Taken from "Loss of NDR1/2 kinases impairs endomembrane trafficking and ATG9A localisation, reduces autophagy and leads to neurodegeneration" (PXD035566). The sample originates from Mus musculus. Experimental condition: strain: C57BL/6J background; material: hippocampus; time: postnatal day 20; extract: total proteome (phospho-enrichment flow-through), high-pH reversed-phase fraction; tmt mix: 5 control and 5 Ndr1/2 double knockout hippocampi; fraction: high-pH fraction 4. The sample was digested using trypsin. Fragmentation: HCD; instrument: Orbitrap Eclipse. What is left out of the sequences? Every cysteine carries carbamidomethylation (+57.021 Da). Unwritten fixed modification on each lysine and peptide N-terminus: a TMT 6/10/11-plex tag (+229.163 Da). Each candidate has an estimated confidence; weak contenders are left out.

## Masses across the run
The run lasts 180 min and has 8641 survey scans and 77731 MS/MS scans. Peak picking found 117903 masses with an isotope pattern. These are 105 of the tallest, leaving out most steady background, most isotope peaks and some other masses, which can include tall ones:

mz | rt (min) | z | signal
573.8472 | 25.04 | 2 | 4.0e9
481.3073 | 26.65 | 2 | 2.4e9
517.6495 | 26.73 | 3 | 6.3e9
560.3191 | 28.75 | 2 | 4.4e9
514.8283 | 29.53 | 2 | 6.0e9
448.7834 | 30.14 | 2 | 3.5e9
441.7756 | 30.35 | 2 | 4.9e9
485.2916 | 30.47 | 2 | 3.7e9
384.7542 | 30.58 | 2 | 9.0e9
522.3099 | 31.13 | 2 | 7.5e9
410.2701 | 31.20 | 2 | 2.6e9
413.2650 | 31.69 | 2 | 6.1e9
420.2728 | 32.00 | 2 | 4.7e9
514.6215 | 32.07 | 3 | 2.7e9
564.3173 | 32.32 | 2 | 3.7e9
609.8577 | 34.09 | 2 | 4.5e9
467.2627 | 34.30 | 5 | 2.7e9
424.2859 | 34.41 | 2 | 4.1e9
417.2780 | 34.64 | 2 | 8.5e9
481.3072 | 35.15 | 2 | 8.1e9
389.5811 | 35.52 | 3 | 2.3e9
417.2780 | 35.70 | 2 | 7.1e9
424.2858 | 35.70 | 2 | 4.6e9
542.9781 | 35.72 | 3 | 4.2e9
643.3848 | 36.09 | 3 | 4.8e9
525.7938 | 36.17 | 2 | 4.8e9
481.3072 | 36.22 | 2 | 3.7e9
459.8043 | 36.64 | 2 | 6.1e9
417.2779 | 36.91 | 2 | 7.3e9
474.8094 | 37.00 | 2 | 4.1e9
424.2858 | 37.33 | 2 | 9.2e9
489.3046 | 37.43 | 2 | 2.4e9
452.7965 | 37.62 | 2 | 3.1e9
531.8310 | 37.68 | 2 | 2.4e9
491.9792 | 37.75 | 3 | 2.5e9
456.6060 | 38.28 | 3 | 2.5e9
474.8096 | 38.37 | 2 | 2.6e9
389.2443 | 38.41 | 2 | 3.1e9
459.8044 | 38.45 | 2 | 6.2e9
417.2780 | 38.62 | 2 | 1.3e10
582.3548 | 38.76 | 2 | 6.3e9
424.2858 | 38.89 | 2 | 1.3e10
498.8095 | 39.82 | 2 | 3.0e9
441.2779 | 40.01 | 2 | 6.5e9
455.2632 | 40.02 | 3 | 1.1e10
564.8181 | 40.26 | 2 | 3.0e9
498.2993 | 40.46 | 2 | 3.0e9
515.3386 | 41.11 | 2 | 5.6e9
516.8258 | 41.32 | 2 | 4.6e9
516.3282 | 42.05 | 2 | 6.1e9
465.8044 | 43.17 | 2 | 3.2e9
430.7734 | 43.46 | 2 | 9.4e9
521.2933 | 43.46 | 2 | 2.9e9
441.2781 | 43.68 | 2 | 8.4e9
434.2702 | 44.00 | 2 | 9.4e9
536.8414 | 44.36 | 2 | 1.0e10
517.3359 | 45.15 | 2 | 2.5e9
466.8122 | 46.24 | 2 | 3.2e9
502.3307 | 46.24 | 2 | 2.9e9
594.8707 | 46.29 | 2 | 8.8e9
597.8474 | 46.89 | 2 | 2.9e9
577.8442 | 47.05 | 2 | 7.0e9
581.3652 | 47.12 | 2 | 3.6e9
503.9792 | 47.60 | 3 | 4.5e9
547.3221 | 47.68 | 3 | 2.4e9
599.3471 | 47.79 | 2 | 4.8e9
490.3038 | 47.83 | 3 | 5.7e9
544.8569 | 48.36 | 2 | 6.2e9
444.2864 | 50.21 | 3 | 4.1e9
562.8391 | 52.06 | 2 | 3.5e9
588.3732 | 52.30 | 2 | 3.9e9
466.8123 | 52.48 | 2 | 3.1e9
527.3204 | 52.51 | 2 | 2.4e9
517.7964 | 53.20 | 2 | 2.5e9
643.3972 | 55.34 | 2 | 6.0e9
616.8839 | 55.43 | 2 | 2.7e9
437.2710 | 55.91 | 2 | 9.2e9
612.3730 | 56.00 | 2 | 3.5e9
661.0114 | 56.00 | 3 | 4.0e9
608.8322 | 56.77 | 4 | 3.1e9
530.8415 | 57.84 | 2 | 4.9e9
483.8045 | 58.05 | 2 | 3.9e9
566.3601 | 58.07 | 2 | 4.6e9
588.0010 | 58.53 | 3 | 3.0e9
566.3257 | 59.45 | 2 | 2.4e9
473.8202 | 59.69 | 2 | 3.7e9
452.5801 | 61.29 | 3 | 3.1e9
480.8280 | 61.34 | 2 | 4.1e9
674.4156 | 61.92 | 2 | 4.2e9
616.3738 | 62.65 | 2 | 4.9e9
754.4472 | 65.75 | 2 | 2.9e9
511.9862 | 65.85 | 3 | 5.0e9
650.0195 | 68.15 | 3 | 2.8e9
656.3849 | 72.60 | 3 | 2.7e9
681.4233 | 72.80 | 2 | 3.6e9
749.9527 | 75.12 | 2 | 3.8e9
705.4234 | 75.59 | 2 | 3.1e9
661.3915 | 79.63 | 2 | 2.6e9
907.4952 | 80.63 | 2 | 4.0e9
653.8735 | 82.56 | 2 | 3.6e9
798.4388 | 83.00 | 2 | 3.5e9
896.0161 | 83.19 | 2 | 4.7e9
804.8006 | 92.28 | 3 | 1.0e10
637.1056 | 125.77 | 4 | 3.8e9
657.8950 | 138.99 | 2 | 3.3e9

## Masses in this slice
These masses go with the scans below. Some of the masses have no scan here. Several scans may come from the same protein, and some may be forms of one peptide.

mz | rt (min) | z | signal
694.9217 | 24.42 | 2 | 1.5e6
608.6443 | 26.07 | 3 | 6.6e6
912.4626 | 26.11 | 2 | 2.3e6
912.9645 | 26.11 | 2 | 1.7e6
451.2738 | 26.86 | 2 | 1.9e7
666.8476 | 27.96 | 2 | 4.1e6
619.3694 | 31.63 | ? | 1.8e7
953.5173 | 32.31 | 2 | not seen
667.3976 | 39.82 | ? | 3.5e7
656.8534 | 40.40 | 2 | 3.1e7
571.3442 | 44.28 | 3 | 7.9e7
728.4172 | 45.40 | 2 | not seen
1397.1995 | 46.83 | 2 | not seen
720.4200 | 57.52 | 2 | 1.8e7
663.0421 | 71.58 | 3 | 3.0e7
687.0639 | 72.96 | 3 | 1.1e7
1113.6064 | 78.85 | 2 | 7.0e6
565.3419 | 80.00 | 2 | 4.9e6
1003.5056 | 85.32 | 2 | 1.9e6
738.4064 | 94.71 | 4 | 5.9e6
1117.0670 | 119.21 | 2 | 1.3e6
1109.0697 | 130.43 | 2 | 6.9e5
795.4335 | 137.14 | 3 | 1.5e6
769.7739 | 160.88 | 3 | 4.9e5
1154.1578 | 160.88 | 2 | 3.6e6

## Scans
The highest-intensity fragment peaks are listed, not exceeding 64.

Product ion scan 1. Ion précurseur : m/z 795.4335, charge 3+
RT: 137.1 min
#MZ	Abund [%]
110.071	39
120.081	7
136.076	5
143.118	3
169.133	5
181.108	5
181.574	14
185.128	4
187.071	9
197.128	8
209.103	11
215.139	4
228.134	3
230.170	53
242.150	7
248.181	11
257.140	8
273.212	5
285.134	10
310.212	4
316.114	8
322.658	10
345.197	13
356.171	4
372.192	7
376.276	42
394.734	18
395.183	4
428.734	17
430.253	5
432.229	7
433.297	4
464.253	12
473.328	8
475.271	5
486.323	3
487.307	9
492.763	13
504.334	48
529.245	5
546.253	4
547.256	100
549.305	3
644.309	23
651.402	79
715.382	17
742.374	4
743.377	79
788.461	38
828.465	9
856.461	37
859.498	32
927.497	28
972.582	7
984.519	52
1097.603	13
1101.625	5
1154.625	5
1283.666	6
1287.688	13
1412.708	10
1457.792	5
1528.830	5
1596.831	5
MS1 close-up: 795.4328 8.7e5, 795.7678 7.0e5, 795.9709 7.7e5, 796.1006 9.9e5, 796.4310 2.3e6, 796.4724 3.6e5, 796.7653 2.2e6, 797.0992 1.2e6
Fragment annotation:
- b3, 547.26
- y3, 651.40
- b5, 743.38
- cleaved tag, 230.17
- b8, 984.52
- y2, 504.33
- y1, 376.28
- imm. H, 110.07
- y4, 788.46
- b6, 856.46
- y5, 859.50
- b7, 927.50
- b4, 644.31
- y4++, 394.73
- a5, 715.38
- b9, 1097.60
- y9, 1287.69
- b1, 345.20
- internal AH, 209.10
- b12, 1412.71
- internal HF, 285.13
- a6, 828.47
- y2-NH3, 487.31
- internal GE, 187.07
- internal HF-CO, 257.14
- internal GEE, 316.11
- internal PV, 197.13
- imm. F, 120.08
- y6, 972.58
- b2, 432.23
- internal LAG, 242.15
- b11, 1283.67
- internal AH-CO, 181.11
- y5++, 430.25
- b10, 1154.63
- b3-H2O, 529.25
- y11, 1457.79
- internal PV-CO, 169.13
- y12, 1528.83
- b14, 1596.83
- y7, 1101.63
- internal AHF, 356.17
- internal LA, 185.13
- internal PVL, 310.21
- y2-H2O, 486.32
- internal GIG, 228.13
Interpretation: DSDPVLAGIGEEIAHFQK (99%)

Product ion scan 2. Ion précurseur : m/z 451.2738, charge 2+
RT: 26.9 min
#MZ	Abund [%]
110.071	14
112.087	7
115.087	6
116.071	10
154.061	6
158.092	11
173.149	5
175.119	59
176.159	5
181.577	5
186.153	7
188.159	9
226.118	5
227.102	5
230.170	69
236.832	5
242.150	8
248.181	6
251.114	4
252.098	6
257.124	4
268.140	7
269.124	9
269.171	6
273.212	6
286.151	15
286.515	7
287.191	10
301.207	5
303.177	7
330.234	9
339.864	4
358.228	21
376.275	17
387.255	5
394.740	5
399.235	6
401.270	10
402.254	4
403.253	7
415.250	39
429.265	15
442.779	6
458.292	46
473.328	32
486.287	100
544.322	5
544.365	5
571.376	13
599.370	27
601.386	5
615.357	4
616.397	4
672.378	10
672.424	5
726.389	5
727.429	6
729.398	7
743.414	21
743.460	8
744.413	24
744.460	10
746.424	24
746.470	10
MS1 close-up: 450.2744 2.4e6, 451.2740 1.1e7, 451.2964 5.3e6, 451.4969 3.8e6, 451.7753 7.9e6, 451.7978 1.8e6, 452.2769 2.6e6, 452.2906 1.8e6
Fragment annotation:
- b4, 486.29
- cleaved tag, 230.17
- y1, 175.12
- a4, 458.29
- b3, 415.25
- b5, 599.37
- b2, 358.23
- y2-NH3, 286.15
- a5, 571.38
- y1-NH3, 158.09
- b1, 287.19
- a2, 330.23
- internal GAL, 242.15
- imm. R-NH3, 112.09
- y2, 303.18
- y3-NH3, 399.24
- b6, 727.43
- y5, 544.32
- a3, 387.26
- y6, 615.36
Interpretation: GAGALQR (99%)

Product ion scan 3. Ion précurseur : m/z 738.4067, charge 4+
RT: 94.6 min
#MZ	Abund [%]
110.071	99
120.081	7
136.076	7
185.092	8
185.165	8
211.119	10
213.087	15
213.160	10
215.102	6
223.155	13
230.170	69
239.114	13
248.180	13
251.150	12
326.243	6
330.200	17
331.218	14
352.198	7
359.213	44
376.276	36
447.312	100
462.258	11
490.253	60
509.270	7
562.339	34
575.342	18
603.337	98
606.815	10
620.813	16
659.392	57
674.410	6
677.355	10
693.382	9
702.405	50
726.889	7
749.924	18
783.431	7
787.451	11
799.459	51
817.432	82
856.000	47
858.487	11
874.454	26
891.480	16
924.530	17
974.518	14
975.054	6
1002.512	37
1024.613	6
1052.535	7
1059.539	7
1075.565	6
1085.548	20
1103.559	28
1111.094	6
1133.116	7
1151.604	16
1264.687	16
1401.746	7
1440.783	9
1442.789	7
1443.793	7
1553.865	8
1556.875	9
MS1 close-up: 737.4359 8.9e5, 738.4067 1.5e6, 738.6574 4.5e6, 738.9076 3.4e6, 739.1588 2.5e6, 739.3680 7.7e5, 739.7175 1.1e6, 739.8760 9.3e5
Fragment annotation:
- y2, 447.31
- imm. H, 110.07
- b3, 603.34
- b5, 817.43
- cleaved tag, 230.17
- b2, 490.25
- y4, 659.39
- y13++, 799.46
- b4, 702.41
- y14++, 856.00
- b1, 359.21
- b7, 1002.51
- y1, 376.28
- y3, 562.34
- b8, 1103.56
- b6, 874.45
- b8-H2O, 1085.55
- y12++, 749.92
- a3, 575.34
- y4++, 330.20
- y15++, 924.53
- b9++, 620.81
- internal PD, 213.09
- a1, 331.22
- a7, 974.52
- internal HL-CO, 223.16
- internal TH, 239.11
- internal HL, 251.15
- a2, 462.26
- y7, 858.49
- y6, 787.45
- internal LV, 213.16
- internal TH-CO, 211.12
- b10++, 677.36
- y11++, 693.38
- internal PD-CO, 185.09
- internal LV-CO, 185.17
- b11++, 726.89
- internal THL, 352.20
- b12++, 783.43
- internal VD, 215.10
- a4, 674.41
- internal LVL, 326.24
- b18++, 1111.09
- a8, 1075.57
- y16++, 975.05
Interpretation: EMLVDGQTHLVLIREEAGAPDAK (99%)

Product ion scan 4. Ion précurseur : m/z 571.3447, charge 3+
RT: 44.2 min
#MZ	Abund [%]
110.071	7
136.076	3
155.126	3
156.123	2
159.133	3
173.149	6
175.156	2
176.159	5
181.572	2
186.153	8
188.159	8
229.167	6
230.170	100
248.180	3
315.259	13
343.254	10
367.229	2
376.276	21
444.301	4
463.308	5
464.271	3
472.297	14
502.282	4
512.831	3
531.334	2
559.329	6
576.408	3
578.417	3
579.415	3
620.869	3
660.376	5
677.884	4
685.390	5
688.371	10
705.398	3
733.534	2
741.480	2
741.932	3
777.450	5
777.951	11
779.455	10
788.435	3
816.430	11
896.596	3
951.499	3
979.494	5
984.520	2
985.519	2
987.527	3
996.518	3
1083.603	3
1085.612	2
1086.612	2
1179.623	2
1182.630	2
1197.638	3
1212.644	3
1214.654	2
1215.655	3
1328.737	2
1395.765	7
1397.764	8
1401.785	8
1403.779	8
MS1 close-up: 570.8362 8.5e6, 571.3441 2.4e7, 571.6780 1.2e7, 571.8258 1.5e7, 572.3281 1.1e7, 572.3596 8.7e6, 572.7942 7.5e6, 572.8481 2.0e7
Fragment annotation:
- cleaved tag, 230.17
- y1, 376.28
- b2, 472.30
- a1, 315.26
- b5, 816.43
- b1, 343.25
- b4, 688.37
- b3, 559.33
- a4, 660.38
- b6, 979.49
- y7++, 685.39
- a2, 444.30
- imm. Y, 136.08
- y6++, 620.87
- a5, 788.44
- y3, 896.60
- y4++, 512.83
- a6, 951.50
- a3, 531.33
- y2, 733.53
Interpretation: IESEQYKK (99%)

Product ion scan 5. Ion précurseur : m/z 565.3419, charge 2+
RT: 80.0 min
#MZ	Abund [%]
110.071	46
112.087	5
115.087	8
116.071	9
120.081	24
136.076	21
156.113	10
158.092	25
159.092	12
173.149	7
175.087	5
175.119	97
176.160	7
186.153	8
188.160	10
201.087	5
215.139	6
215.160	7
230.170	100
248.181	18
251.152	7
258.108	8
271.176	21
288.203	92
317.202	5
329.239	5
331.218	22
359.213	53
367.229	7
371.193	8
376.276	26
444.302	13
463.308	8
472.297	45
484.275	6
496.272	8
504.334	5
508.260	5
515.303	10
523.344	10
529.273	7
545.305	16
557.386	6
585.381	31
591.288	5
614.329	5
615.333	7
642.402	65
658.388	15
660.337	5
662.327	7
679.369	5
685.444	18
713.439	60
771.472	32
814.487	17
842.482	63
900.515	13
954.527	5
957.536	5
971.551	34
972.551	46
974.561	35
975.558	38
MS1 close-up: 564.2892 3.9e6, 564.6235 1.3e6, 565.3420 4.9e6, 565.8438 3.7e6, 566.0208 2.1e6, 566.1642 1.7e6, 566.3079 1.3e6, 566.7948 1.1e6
Fragment annotation:
- cleaved tag, 230.17
- y1, 175.12
- y2, 288.20
- b4, 642.40
- b6, 842.48
- b5, 713.44
- b1, 359.21
- b2, 472.30
- y7, 771.47
- b3, 585.38
- y1-NH3, 158.09
- a1, 331.22
- y2-NH3, 271.18
- a5, 685.44
- a6, 814.49
- y5, 545.31
- y6, 658.39
- a2, 444.30
- internal LGAE, 371.19
- internal GAE, 258.11
- a3, 557.39
- internal AE, 201.09
- imm. R-NH3, 112.09
Interpretation: ELLGAELR (99%)

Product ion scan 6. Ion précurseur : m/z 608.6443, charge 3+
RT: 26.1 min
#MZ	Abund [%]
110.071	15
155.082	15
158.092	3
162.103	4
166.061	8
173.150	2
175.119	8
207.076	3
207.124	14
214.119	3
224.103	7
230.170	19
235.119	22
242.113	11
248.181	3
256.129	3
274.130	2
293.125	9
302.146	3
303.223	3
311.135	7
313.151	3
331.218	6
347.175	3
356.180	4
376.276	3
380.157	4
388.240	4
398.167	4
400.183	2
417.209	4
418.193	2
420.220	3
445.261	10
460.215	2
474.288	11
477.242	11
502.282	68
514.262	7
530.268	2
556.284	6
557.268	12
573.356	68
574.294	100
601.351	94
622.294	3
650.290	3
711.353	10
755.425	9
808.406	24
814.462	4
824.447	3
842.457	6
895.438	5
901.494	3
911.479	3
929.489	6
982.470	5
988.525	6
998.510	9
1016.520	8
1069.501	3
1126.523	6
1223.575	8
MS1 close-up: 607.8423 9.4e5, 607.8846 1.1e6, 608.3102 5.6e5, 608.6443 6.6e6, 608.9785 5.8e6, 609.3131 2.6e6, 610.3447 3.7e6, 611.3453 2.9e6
Fragment annotation:
- y6, 574.29
- b5, 601.35
- a5, 573.36
- b4, 502.28
- y8, 808.41
- internal PH, 235.12
- cleaved tag, 230.17
- imm. H, 110.07
- internal PG, 155.08
- internal PH-CO, 207.12
- y6-NH3, 557.27
- a4, 474.29
- internal PGS, 242.11
- y5, 477.24
- b3, 445.26
- y7, 711.35
- b7, 755.43
- b10-H2O, 998.51
- b10, 1016.52
- y13, 1223.58
- y1, 175.12
- internal PGS-H2O, 224.10
- y12, 1126.52
- a10, 988.53
- b8, 842.46
- b9, 929.49
- b1, 331.22
- y6-H2O, 556.28
- y9, 895.44
- y10, 982.47
- b2, 388.24
- a8, 814.46
- y7++, 356.18
- y7-H2O++, 347.18
- internal GGV, 214.12
- y1-NH3, 158.09
- internal PGT, 256.13
- a1, 303.22
- b9-H2O, 911.48
- b8-H2O, 824.45
- y11, 1069.50
- a9, 901.49
- y4, 420.22
- internal PGTG, 313.15
- y3-NH3, 302.15
- internal PGTGS, 400.18
- y5-NH3, 460.22
Interpretation: TGGGVPGSSSPHPGTGSR (99%)

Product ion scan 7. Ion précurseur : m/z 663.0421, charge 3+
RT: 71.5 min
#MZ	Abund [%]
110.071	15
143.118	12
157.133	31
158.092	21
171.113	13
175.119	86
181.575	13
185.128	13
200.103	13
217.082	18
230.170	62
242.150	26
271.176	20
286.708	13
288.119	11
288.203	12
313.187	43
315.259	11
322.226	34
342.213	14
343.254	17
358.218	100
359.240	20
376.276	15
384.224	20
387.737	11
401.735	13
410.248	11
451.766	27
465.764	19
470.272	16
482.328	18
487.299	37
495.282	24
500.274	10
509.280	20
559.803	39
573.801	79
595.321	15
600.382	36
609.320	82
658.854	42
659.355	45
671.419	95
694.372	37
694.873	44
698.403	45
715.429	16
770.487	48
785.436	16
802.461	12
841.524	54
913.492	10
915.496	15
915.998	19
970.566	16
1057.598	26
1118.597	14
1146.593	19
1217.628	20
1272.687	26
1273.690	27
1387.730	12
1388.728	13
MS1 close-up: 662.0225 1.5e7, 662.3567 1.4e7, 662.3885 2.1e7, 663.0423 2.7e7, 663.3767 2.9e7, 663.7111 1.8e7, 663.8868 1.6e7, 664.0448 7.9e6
Fragment annotation:
- b4++, 358.22
- y6, 671.42
- y1, 175.12
- b9++, 609.32
- b8++, 573.80
- cleaved tag, 230.17
- y8, 841.52
- y7, 770.49
- b4-NH3, 698.40
- b10++ isotope, 659.36
- b11++ isotope, 694.87
- internal AIQ, 313.19
- b10++, 658.85
- b11++, 694.37
- y4, 487.30
- y5, 600.38
- internal AI-CO, 157.13
- y12 isotope, 1273.69
- y10, 1057.60
- internal IQ, 242.15
- y12, 1272.69
- y1-NH3, 158.09
- b7++, 509.28
- y3, 359.24
- internal AIQA, 384.22
- b9, 1217.63
- y2-NH3, 271.18
- b8, 1146.59
- b6++, 465.76
- internal TD, 217.08
- b2-NH3, 482.33
- b1, 343.25
- b5-NH3, 785.44
- y4-NH3, 470.27
- y9, 970.57
- b4, 715.43
- y3-NH3, 342.21
- a8, 1118.60
- internal AI, 185.13
- internal QA, 200.10
- internal AV, 171.11
- b11 isotope, 1388.73
- b5++, 401.74
- y2, 288.20
- b5, 802.46
- b11, 1387.73
- internal AV-CO, 143.12
- internal SEA, 288.12
- a1, 315.26
- b7-H2O++, 500.27
- b6-NH3, 913.49
Interpretation: LRTDSQSEAVAIQAIR (99%)

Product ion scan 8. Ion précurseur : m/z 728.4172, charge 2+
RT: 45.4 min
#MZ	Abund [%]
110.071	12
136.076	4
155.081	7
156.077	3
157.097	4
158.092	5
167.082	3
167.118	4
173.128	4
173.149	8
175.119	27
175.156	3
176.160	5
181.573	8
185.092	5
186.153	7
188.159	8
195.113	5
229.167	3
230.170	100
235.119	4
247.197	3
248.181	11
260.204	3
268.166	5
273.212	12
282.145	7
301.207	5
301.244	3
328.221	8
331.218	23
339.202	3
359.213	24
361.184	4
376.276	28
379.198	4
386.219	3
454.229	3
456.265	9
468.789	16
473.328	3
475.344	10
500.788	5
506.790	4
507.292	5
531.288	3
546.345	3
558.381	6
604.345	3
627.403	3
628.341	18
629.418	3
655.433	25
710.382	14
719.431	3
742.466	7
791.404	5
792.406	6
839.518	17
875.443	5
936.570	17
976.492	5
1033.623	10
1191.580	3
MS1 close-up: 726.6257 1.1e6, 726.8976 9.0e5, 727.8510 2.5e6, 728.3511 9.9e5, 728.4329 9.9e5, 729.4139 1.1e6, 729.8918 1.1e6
Fragment annotation:
- cleaved tag, 230.17
- y1, 376.28
- y4-CH4SO, 655.43
- b1, 359.21
- a1, 331.22
- y7-CH4SO, 936.57
- y6-CH4SO, 839.52
- y7-CH4SO++, 468.79
- y2, 475.34
- y8-CH4SO, 1033.62
- b2, 456.27
- y5-CH4SO, 742.47
- y3-CH4SO, 558.38
- y7++, 500.79
- y4, 719.43
Interpretation: EPPPSPM(+15.99)VK (99%)

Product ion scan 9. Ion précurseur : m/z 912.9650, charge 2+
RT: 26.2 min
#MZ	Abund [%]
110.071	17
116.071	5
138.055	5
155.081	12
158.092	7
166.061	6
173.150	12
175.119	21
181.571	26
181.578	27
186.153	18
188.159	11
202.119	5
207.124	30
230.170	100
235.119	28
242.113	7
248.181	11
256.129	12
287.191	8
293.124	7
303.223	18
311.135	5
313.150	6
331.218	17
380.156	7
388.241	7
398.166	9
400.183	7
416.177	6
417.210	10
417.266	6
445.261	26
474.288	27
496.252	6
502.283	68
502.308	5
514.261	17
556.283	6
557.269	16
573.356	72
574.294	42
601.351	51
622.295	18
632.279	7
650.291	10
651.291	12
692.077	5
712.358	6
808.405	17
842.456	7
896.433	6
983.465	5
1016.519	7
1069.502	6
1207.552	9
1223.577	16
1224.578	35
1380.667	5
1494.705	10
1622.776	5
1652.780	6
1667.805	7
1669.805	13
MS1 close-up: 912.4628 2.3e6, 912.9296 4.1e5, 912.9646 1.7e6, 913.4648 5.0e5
Fragment annotation:
- cleaved tag, 230.17
- a5, 573.36
- b4, 502.28
- b5, 601.35
- y6, 574.29
- y13 isotope, 1224.58
- a4, 474.29
- b3, 445.26
- y1, 175.12
- a1, 303.22
- b1, 331.22
- imm. H, 110.07
- y8, 808.41
- y13, 1223.58
- y6-NH3, 557.27
- internal PGT, 256.13
- b10, 1016.52
- internal PGS, 242.11
- y1-NH3, 158.09
- b8, 842.46
- internal PGTGS, 400.18
- b2, 388.24
- internal PGSSS, 416.18
- internal PGTG, 313.15
- y11, 1069.50
- a3, 417.27
- y6-H2O, 556.28
Interpretation: TGGGVPGSSSPHPGTGSR at M+1 (99%)

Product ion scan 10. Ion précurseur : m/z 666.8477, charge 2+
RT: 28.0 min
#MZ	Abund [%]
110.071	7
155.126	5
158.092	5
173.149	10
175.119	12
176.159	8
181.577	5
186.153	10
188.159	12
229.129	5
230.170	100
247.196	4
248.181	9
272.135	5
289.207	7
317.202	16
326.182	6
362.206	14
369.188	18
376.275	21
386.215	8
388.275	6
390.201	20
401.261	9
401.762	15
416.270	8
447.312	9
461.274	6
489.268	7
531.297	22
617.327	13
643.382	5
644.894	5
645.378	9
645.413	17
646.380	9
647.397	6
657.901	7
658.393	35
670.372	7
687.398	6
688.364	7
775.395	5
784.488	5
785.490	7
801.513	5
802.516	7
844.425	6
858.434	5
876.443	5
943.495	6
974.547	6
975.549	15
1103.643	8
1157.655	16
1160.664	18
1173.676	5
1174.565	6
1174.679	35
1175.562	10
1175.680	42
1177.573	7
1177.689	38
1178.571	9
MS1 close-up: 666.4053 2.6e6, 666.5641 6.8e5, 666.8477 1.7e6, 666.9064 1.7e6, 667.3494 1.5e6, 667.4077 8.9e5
Fragment annotation:
- cleaved tag, 230.17
- b1, 390.20
- y4-NH3, 369.19
- a1, 362.21
- b3, 617.33
- y1, 175.12
- y4, 386.22
- b2, 489.27
- b4, 688.36
- y9, 844.43
- a2, 461.27
- y10, 943.50
- b5, 775.40
- b6, 876.44
- b6-H2O, 858.43
- y1-NH3, 158.09
- y5++, 229.13
- y3-NH3, 272.14
Interpretation: CVQASTAPGGR (99%)

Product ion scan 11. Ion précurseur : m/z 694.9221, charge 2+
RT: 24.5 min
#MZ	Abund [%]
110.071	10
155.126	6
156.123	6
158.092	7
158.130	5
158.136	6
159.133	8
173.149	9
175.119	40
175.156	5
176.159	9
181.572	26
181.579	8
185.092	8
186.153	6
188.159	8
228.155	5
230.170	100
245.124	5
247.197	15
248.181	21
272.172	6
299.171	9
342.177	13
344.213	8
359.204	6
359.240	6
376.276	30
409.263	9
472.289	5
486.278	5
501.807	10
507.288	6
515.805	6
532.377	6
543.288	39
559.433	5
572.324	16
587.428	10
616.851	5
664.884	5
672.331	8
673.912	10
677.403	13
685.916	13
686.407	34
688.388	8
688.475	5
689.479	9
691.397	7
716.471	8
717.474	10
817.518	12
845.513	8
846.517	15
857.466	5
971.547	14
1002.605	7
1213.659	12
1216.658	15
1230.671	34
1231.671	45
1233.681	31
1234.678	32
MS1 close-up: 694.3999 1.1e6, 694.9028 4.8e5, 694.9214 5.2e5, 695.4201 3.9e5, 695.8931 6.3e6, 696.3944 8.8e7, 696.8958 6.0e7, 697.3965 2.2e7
Fragment annotation: none
Interpretation: unidentified

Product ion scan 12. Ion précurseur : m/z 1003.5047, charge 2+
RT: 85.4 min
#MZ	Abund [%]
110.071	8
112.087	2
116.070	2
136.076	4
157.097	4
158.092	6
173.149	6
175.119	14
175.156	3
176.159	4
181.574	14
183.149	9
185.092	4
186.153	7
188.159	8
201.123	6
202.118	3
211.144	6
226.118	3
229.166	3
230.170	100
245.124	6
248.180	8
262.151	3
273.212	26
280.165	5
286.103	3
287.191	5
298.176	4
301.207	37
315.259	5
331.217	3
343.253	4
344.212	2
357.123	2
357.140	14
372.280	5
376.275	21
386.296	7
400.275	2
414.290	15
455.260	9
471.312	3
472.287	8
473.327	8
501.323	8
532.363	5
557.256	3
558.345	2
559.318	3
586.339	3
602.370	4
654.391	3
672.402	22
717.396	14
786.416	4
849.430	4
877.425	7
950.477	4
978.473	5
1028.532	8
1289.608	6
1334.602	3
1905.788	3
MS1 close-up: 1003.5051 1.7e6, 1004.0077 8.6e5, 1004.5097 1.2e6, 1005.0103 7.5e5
Fragment annotation:
- cleaved tag, 230.17
- b1, 301.21
- a1, 273.21
- y6, 672.40
- b2, 414.29
- y1, 175.12
- internal PSGD, 357.14
- b5, 717.40
- internal PL-CO, 183.15
- y4-NH3, 455.26
- y10, 1028.53
- b3, 501.32
- a3, 473.33
- y4, 472.29
- b6, 877.43
- a2, 386.30
- y1-NH3, 158.09
- y2-NH3, 245.12
- internal LS, 201.12
- y12, 1289.61
- internal PL, 211.14
- b7, 978.47
- internal LSP-H2O, 280.17
- internal LSP, 298.18
- internal PS, 185.09
- a6, 849.43
- internal PS-CO, 157.10
- b4, 602.37
- a7, 950.48
- y5, 559.32
- y2, 262.15
- b11, 1334.60
- y6-H2O, 654.39
- internal PSGDLS, 557.26
- imm. R-NH3, 112.09
Interpretation: ALSTDCTPSGDLSPLSR (99%)

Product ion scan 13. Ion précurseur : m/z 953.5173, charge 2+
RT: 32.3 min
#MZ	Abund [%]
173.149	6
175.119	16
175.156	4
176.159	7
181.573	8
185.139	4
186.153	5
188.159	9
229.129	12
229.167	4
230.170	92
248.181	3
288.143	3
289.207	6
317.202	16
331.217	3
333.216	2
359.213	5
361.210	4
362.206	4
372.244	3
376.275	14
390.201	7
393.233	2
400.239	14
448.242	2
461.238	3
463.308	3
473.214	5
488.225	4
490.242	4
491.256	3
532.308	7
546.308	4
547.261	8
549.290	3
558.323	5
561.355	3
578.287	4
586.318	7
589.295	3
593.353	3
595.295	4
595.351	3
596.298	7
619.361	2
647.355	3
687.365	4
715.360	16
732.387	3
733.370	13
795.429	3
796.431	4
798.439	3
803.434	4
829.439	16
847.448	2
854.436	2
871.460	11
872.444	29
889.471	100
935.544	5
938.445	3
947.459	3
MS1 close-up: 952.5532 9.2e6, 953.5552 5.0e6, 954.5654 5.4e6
Fragment annotation:
- cleaved tag, 230.17
- b1, 317.20
- b2-H2O, 400.24
- y1, 376.28
- a1, 289.21
- b3, 546.31
- y3, 561.36
- b4, 647.36
- a4, 619.36
Interpretation: STQTAPSSAPSTGQK (90%)

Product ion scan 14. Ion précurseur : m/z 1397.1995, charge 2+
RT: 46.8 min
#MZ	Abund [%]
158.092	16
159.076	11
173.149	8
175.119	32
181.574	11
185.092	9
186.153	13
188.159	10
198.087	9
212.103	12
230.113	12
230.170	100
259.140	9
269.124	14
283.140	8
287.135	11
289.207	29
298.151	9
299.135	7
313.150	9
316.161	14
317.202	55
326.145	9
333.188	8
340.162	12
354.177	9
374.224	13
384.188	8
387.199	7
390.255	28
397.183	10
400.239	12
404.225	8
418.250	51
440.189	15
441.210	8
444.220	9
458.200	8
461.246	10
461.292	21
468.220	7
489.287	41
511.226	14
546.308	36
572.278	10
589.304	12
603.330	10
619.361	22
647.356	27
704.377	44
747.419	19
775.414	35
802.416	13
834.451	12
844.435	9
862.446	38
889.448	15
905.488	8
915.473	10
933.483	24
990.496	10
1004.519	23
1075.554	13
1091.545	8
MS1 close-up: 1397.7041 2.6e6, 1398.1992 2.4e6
Fragment annotation:
- cleaved tag, 230.17
- b1, 317.20
- b2, 418.25
- b6, 704.38
- b3, 489.29
- b8, 862.45
- b4, 546.31
- b7, 775.41
- y1, 175.12
- a1, 289.21
- a2, 390.26
- b5, 647.36
- b9, 933.48
- b10, 1004.52
- a5, 619.36
- a3, 461.29
- a7, 747.42
- y1-NH3, 158.09
- y11, 889.45
- y3-NH3, 316.16
- b11, 1075.55
- y10, 802.42
- b2-H2O, 400.24
- a8, 834.45
- y7, 589.30
- internal TAG, 230.11
- internal TAG-H2O, 212.10
- internal AGTG, 287.14
- internal GT, 159.08
- y5, 461.25
- y12, 990.50
- b9-H2O, 915.47
- y7-NH3, 572.28
- y5-NH3, 444.22
- b8-H2O, 844.44
- y2-NH3, 259.14
- y4, 404.23
- a9, 905.49
- y13, 1091.55
- y3, 333.19
- y4-NH3, 387.20
Interpretation: STAGTGASAAAAGGGGSAAVTTSGGVGAGAGTR (99%)

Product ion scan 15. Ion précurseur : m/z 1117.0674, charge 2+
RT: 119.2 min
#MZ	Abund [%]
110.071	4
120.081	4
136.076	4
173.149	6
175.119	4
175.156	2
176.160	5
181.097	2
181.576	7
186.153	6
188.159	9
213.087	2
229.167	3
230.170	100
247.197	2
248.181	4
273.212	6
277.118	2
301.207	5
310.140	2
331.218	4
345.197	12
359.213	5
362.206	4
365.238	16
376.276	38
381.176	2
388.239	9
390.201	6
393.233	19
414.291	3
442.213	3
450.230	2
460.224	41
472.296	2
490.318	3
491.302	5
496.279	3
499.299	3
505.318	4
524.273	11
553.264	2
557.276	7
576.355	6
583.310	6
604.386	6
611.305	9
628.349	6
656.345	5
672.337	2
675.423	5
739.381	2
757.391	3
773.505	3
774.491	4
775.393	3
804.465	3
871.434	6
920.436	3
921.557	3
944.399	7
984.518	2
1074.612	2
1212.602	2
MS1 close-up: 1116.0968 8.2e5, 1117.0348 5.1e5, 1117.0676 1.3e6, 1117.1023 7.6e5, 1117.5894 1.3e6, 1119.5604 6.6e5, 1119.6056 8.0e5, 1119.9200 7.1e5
Fragment annotation:
- cleaved tag, 230.17
- y1, 376.28
- b1, 393.23
- a1, 365.24
- b2, 524.27
- b3, 611.31
- y3, 604.39
- a3, 583.31
- y2, 491.30
- imm. Y, 136.08
- y5, 774.49
- imm. F, 120.08
- b6-CH4SO, 920.44
- a2, 496.28
- y6, 921.56
Interpretation: YMSPM(+15.99)EAQEFGILDK (99%)

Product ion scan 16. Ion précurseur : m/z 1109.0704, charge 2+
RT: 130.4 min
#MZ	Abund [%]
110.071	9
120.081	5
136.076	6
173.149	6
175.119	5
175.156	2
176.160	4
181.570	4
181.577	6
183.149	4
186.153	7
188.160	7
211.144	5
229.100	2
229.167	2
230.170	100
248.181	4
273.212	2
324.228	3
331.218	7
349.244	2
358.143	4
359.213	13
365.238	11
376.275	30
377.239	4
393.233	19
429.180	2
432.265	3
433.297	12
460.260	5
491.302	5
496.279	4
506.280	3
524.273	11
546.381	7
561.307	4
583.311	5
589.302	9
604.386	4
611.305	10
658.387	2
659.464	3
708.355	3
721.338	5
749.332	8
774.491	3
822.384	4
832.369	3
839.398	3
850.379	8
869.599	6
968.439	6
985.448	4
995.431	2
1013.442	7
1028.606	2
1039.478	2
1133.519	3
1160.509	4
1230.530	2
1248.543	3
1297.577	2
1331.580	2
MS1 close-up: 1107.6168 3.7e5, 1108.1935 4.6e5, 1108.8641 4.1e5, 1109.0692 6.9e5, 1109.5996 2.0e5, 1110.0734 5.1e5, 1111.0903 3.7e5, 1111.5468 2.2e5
Relative to scan 15, the neutral mass is about 15.99 Da lighter. The peaks in common include scan 15's b1, b2, b3, y1, y2, y3 and y5.
Fragment annotation:
- cleaved tag, 230.17
- y1, 376.28
- b1, 393.23
- b2, 524.27
- a1, 365.24
- b3, 611.31
- imm. Y, 136.08
- b6, 968.44
- imm. F, 120.08
- y2, 491.30
- a3, 583.31
- a2, 496.28
- y3, 604.39
- internal PME, 358.14
- b4, 708.36
- y5, 774.49
- b5, 839.40
- internal PMEA, 429.18
- b7, 1039.48
Interpretation: YMSPMEAQEFGILDK (99%)

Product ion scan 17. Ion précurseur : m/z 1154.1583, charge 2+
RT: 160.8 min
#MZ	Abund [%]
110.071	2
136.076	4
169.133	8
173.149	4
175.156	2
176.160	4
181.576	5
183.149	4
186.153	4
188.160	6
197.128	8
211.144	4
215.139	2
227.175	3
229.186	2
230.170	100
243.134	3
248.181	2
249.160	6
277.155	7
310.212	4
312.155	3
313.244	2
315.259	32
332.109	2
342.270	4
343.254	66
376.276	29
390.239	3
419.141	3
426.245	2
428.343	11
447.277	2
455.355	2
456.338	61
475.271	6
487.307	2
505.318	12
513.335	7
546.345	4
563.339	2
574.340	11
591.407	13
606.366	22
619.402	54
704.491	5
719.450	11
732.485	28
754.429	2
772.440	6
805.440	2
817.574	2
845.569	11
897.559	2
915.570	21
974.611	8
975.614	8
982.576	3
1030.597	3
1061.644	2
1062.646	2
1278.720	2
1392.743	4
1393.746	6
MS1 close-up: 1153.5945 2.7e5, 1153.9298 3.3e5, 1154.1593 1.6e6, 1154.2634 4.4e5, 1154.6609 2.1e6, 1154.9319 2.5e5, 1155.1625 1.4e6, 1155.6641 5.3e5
Fragment annotation:
- cleaved tag, 230.17
- b1, 343.25
- b2, 456.34
- b3, 619.40
- a1, 315.26
- y1, 376.28
- b4, 732.49
- y3, 606.37
- y6, 915.57
- a3, 591.41
- y2, 505.32
- b5, 845.57
- a2, 428.34
- y4, 719.45
- b6 isotope, 975.61
- b6, 974.61
- internal PV, 197.13
- internal PV-CO, 169.13
- internal LY, 277.16
- b10 isotope, 1393.75
- internal LY-CO, 249.16
- a4, 704.49
- imm. Y, 136.08
- b10, 1392.74
- internal PVI, 310.21
- internal LYL, 390.24
- internal LE, 243.13
- internal DPV, 312.16
- internal STDD, 419.14
- internal LL, 227.18
- y7, 1030.60
- internal IT, 215.14
- b7 isotope, 1062.65
- y2-H2O, 487.31
- internal TDD, 332.11
- a5, 817.57
- y6-H2O, 897.56
- b7, 1061.64
Interpretation: LLYLLESTDDPVITEK (99%)
Apparently also in the isolation window: SGTVPTPLVVGLGAACELAQQEMEYDHK (3+), giving b3 475.27, y2 513.34, b4 574.34, b6 772.44, b8 982.58

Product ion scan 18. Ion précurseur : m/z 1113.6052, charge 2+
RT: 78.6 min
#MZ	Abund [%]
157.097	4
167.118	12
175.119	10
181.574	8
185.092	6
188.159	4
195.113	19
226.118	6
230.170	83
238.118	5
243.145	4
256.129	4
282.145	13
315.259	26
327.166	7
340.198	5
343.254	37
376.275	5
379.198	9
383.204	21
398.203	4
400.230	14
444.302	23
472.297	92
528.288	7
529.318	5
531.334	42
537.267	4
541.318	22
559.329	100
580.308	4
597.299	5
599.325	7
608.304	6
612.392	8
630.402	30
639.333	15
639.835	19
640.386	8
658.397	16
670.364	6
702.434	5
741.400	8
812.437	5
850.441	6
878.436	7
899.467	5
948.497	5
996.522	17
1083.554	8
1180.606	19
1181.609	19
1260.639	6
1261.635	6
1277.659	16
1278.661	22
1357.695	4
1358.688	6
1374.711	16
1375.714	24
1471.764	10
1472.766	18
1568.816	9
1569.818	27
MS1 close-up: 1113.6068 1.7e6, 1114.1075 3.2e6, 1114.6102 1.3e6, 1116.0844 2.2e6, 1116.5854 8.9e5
Fragment annotation:
- b3, 559.33
- b2, 472.30
- cleaved tag, 230.17
- a3, 531.33
- b1, 343.25
- a4, 630.40
- a1, 315.26
- y16 isotope, 1375.71
- a2, 444.30
- b3-H2O, 541.32
- y15 isotope, 1278.66
- y4-NH3, 383.20
- y14 isotope, 1181.61
- y14, 1180.61
- internal PP, 195.11
- y15++ isotope, 639.84
- y17 isotope, 1472.77
- y12, 996.52
- b4, 658.40
- y16, 1374.71
- y15, 1277.66
- y15++, 639.33
- y4, 400.23
- internal PPS, 282.15
- internal PP-CO, 167.12
- y1, 175.12
- y17, 1471.76
- internal PPPS, 379.20
- y18, 1568.82
- y9, 741.40
- b4-H2O, 640.39
- y13, 1083.55
- y7, 599.33
- internal PSAA, 327.17
- y6, 528.29
- y8, 670.36
- y15-NH3 isotope, 1261.64
- y15-NH3, 1260.64
- internal GAP, 226.12
- internal PS, 185.09
- y16-NH3 isotope, 1358.69
- internal PSA-H2O, 238.12
- y11, 899.47
- y10, 812.44
- y16-NH3, 1357.70
- internal PPSPSA, 537.27
- internal PSA, 256.13
- internal PSAAA, 398.20
- internal PS-CO, 157.10
Interpretation: LESVPPPPPSPSAAAAGAPGAR (99%)

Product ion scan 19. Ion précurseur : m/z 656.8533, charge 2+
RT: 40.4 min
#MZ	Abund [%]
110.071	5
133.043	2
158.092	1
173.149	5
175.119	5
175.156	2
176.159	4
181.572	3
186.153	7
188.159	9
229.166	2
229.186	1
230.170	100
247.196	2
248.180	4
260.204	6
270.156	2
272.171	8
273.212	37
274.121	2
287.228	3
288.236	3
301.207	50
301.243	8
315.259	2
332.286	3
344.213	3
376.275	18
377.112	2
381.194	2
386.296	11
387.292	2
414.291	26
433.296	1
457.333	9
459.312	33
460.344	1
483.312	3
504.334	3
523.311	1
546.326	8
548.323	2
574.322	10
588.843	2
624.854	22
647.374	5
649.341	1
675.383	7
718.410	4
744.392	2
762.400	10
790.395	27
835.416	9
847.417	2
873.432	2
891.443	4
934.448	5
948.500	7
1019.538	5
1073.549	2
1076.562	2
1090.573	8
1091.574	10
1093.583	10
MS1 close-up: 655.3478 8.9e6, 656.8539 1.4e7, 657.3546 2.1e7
Fragment annotation:
- cleaved tag, 230.17
- b1, 301.21
- a1, 273.21
- y2-CH4SO, 459.31
- b5, 790.40
- b2, 414.29
- p-CH4SO++, 624.85
- y1, 376.28
- a2, 386.30
- b3, 574.32
- a5, 762.40
- y5-CH4SO, 835.42
- a3, 546.33
- y6-CH4SO, 948.50
- y4-CH4SO, 675.38
- internal CTD, 377.11
- imm. C(cam), 133.04
- b6-CH4SO, 873.43
- y2, 523.31
Interpretation: ALCTDM(+15.99)K (99%)

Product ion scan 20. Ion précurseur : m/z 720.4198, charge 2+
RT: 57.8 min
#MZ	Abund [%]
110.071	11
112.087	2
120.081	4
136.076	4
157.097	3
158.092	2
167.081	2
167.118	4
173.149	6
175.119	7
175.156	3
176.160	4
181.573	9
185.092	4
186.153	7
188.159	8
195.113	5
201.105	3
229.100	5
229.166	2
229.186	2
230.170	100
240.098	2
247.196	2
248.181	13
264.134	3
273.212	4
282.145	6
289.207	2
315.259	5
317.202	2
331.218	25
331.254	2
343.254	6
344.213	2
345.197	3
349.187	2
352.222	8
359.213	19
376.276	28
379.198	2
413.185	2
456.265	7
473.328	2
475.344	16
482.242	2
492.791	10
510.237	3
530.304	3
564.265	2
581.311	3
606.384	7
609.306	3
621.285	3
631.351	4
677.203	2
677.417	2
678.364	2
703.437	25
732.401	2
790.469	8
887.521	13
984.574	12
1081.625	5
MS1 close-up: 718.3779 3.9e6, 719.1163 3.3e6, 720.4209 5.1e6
Relative to scan 8, the neutral mass is about 15.99 Da lighter. Shared peaks include that scan's b1, b2, y1 and y2. Moved by the same mass, divided by the ion's charge: that scan's y4 to 703.44, y7++ to 492.79.
Fragment annotation:
- cleaved tag, 230.17
- y1, 376.28
- y4, 703.44
- a1, 331.22
- b1, 359.21
- y2, 475.34
- y6, 887.52
- y7, 984.57
- y7++, 492.79
- y4++, 352.22
- y5, 790.47
- b2, 456.27
- y3, 606.38
- internal PPS, 282.15
- y8, 1081.63
- internal PPS-H2O, 264.13
- internal PPSPM, 510.24
- internal PPSPMV, 609.31
- internal PPPS, 379.20
- internal PSPM, 413.19
Interpretation: EPPPSPMVK (99%)

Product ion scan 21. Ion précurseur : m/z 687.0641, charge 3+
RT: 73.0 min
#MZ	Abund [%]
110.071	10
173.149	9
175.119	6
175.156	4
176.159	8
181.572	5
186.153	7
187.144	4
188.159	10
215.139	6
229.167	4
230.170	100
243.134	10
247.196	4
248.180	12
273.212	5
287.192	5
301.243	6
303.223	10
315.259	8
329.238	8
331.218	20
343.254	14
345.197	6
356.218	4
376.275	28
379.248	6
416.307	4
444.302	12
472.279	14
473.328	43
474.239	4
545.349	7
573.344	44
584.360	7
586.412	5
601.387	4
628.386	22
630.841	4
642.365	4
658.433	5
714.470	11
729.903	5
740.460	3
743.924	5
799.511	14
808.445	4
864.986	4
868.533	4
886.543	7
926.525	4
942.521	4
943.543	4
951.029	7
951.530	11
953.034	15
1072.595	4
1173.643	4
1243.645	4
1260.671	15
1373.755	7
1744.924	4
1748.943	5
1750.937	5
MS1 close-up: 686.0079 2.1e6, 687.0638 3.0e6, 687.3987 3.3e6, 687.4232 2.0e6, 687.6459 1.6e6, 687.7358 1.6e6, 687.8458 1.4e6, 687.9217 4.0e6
Fragment annotation:
- cleaved tag, 230.17
- b3, 573.34
- y2, 473.33
- y1, 376.28
- b1, 331.22
- y9, 1260.67
- b5, 799.51
- y6++, 472.28
- b2, 444.30
- internal LE, 243.13
- a1, 303.22
- y3-NH3, 584.36
- a3, 545.35
- y10, 1373.76
- b6, 886.54
- internal LE-CO, 215.14
- y4++, 379.25
- b11++, 729.90
- y11++, 743.92
- y9-NH3, 1243.65
- y6, 943.54
- y6-NH3, 926.53
- b6-H2O, 868.53
- y13++, 864.99
- internal LEL, 356.22
- y3, 601.39
- y12++, 808.45
- a2, 416.31
- y7, 1072.60
- y9++, 630.84
- y4-NH3, 740.46
Interpretation: TLELISTEGERQPK (99%)

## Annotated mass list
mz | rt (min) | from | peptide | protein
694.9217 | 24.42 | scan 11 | unknown | -
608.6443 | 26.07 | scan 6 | TGGGVPGSSSPHPGTGSR | Agap2
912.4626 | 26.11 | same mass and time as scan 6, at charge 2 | TGGGVPGSSSPHPGTGSR | Agap2
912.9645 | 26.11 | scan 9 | TGGGVPGSSSPHPGTGSR at M+1 | Agap2
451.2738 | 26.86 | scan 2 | GAGALQR | Agap2
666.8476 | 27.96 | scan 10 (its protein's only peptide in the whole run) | CVQASTAPGGR | Ndufaf8 (rests on one peptide)
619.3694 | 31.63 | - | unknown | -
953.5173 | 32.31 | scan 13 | STQTAPSSAPSTGQK | Nup214
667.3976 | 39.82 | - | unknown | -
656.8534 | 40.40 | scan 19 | ALCTDM(+15.99)K | Agap2
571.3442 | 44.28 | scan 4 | IESEQYKK | Agap2
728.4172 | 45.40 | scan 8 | EPPPSPM(+15.99)VK | Agap2
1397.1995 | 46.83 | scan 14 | STAGTGASAAAAGGGGSAAVTTSGGVGAGAGTR | Agap2
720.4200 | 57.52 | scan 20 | EPPPSPMVK | Agap2
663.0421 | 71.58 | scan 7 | LRTDSQSEAVAIQAIR | Agap2
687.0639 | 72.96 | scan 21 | TLELISTEGERQPK | Nup214
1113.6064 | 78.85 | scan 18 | LESVPPPPPSPSAAAAGAPGAR | Agap2
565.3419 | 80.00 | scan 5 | ELLGAELR | Agap2
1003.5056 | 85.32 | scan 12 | ALSTDCTPSGDLSPLSR | Agap2
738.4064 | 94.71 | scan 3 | EMLVDGQTHLVLIREEAGAPDAK | Agap2
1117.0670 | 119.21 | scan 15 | YMSPM(+15.99)EAQEFGILDK | Clpp
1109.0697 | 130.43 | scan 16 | YMSPMEAQEFGILDK | Clpp
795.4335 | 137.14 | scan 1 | DSDPVLAGIGEEIAHFQK | Nup214
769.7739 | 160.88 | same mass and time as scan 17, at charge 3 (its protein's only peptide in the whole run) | LLYLLESTDDPVITEK | Armc10 (rests on one peptide)
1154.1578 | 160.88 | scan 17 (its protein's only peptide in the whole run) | LLYLLESTDDPVITEK | Armc10 (rests on one peptide)

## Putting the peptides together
- Scans 1, 13 and 21: 3 peptides of Nuclear pore complex protein Nup214 (Nup214, Q80U93). These scans cover residues 416-429, 645-659 and 692-709 of its 2085 residues.
- Scans 2, 3, 4, 5, 6, 7, 8, 9, 12, 14, 18, 19 and 20: 11 peptides of Arf-GAP with GTPase, ANK repeat and PH domain-containing protein 2 (Agap2, Q3UHD9). These scans cover residues 4-10, 24-45, 159-176, 226-258, 373-380, 431-461, 528-534, 800-825 and 917-932 of its 1186 residues.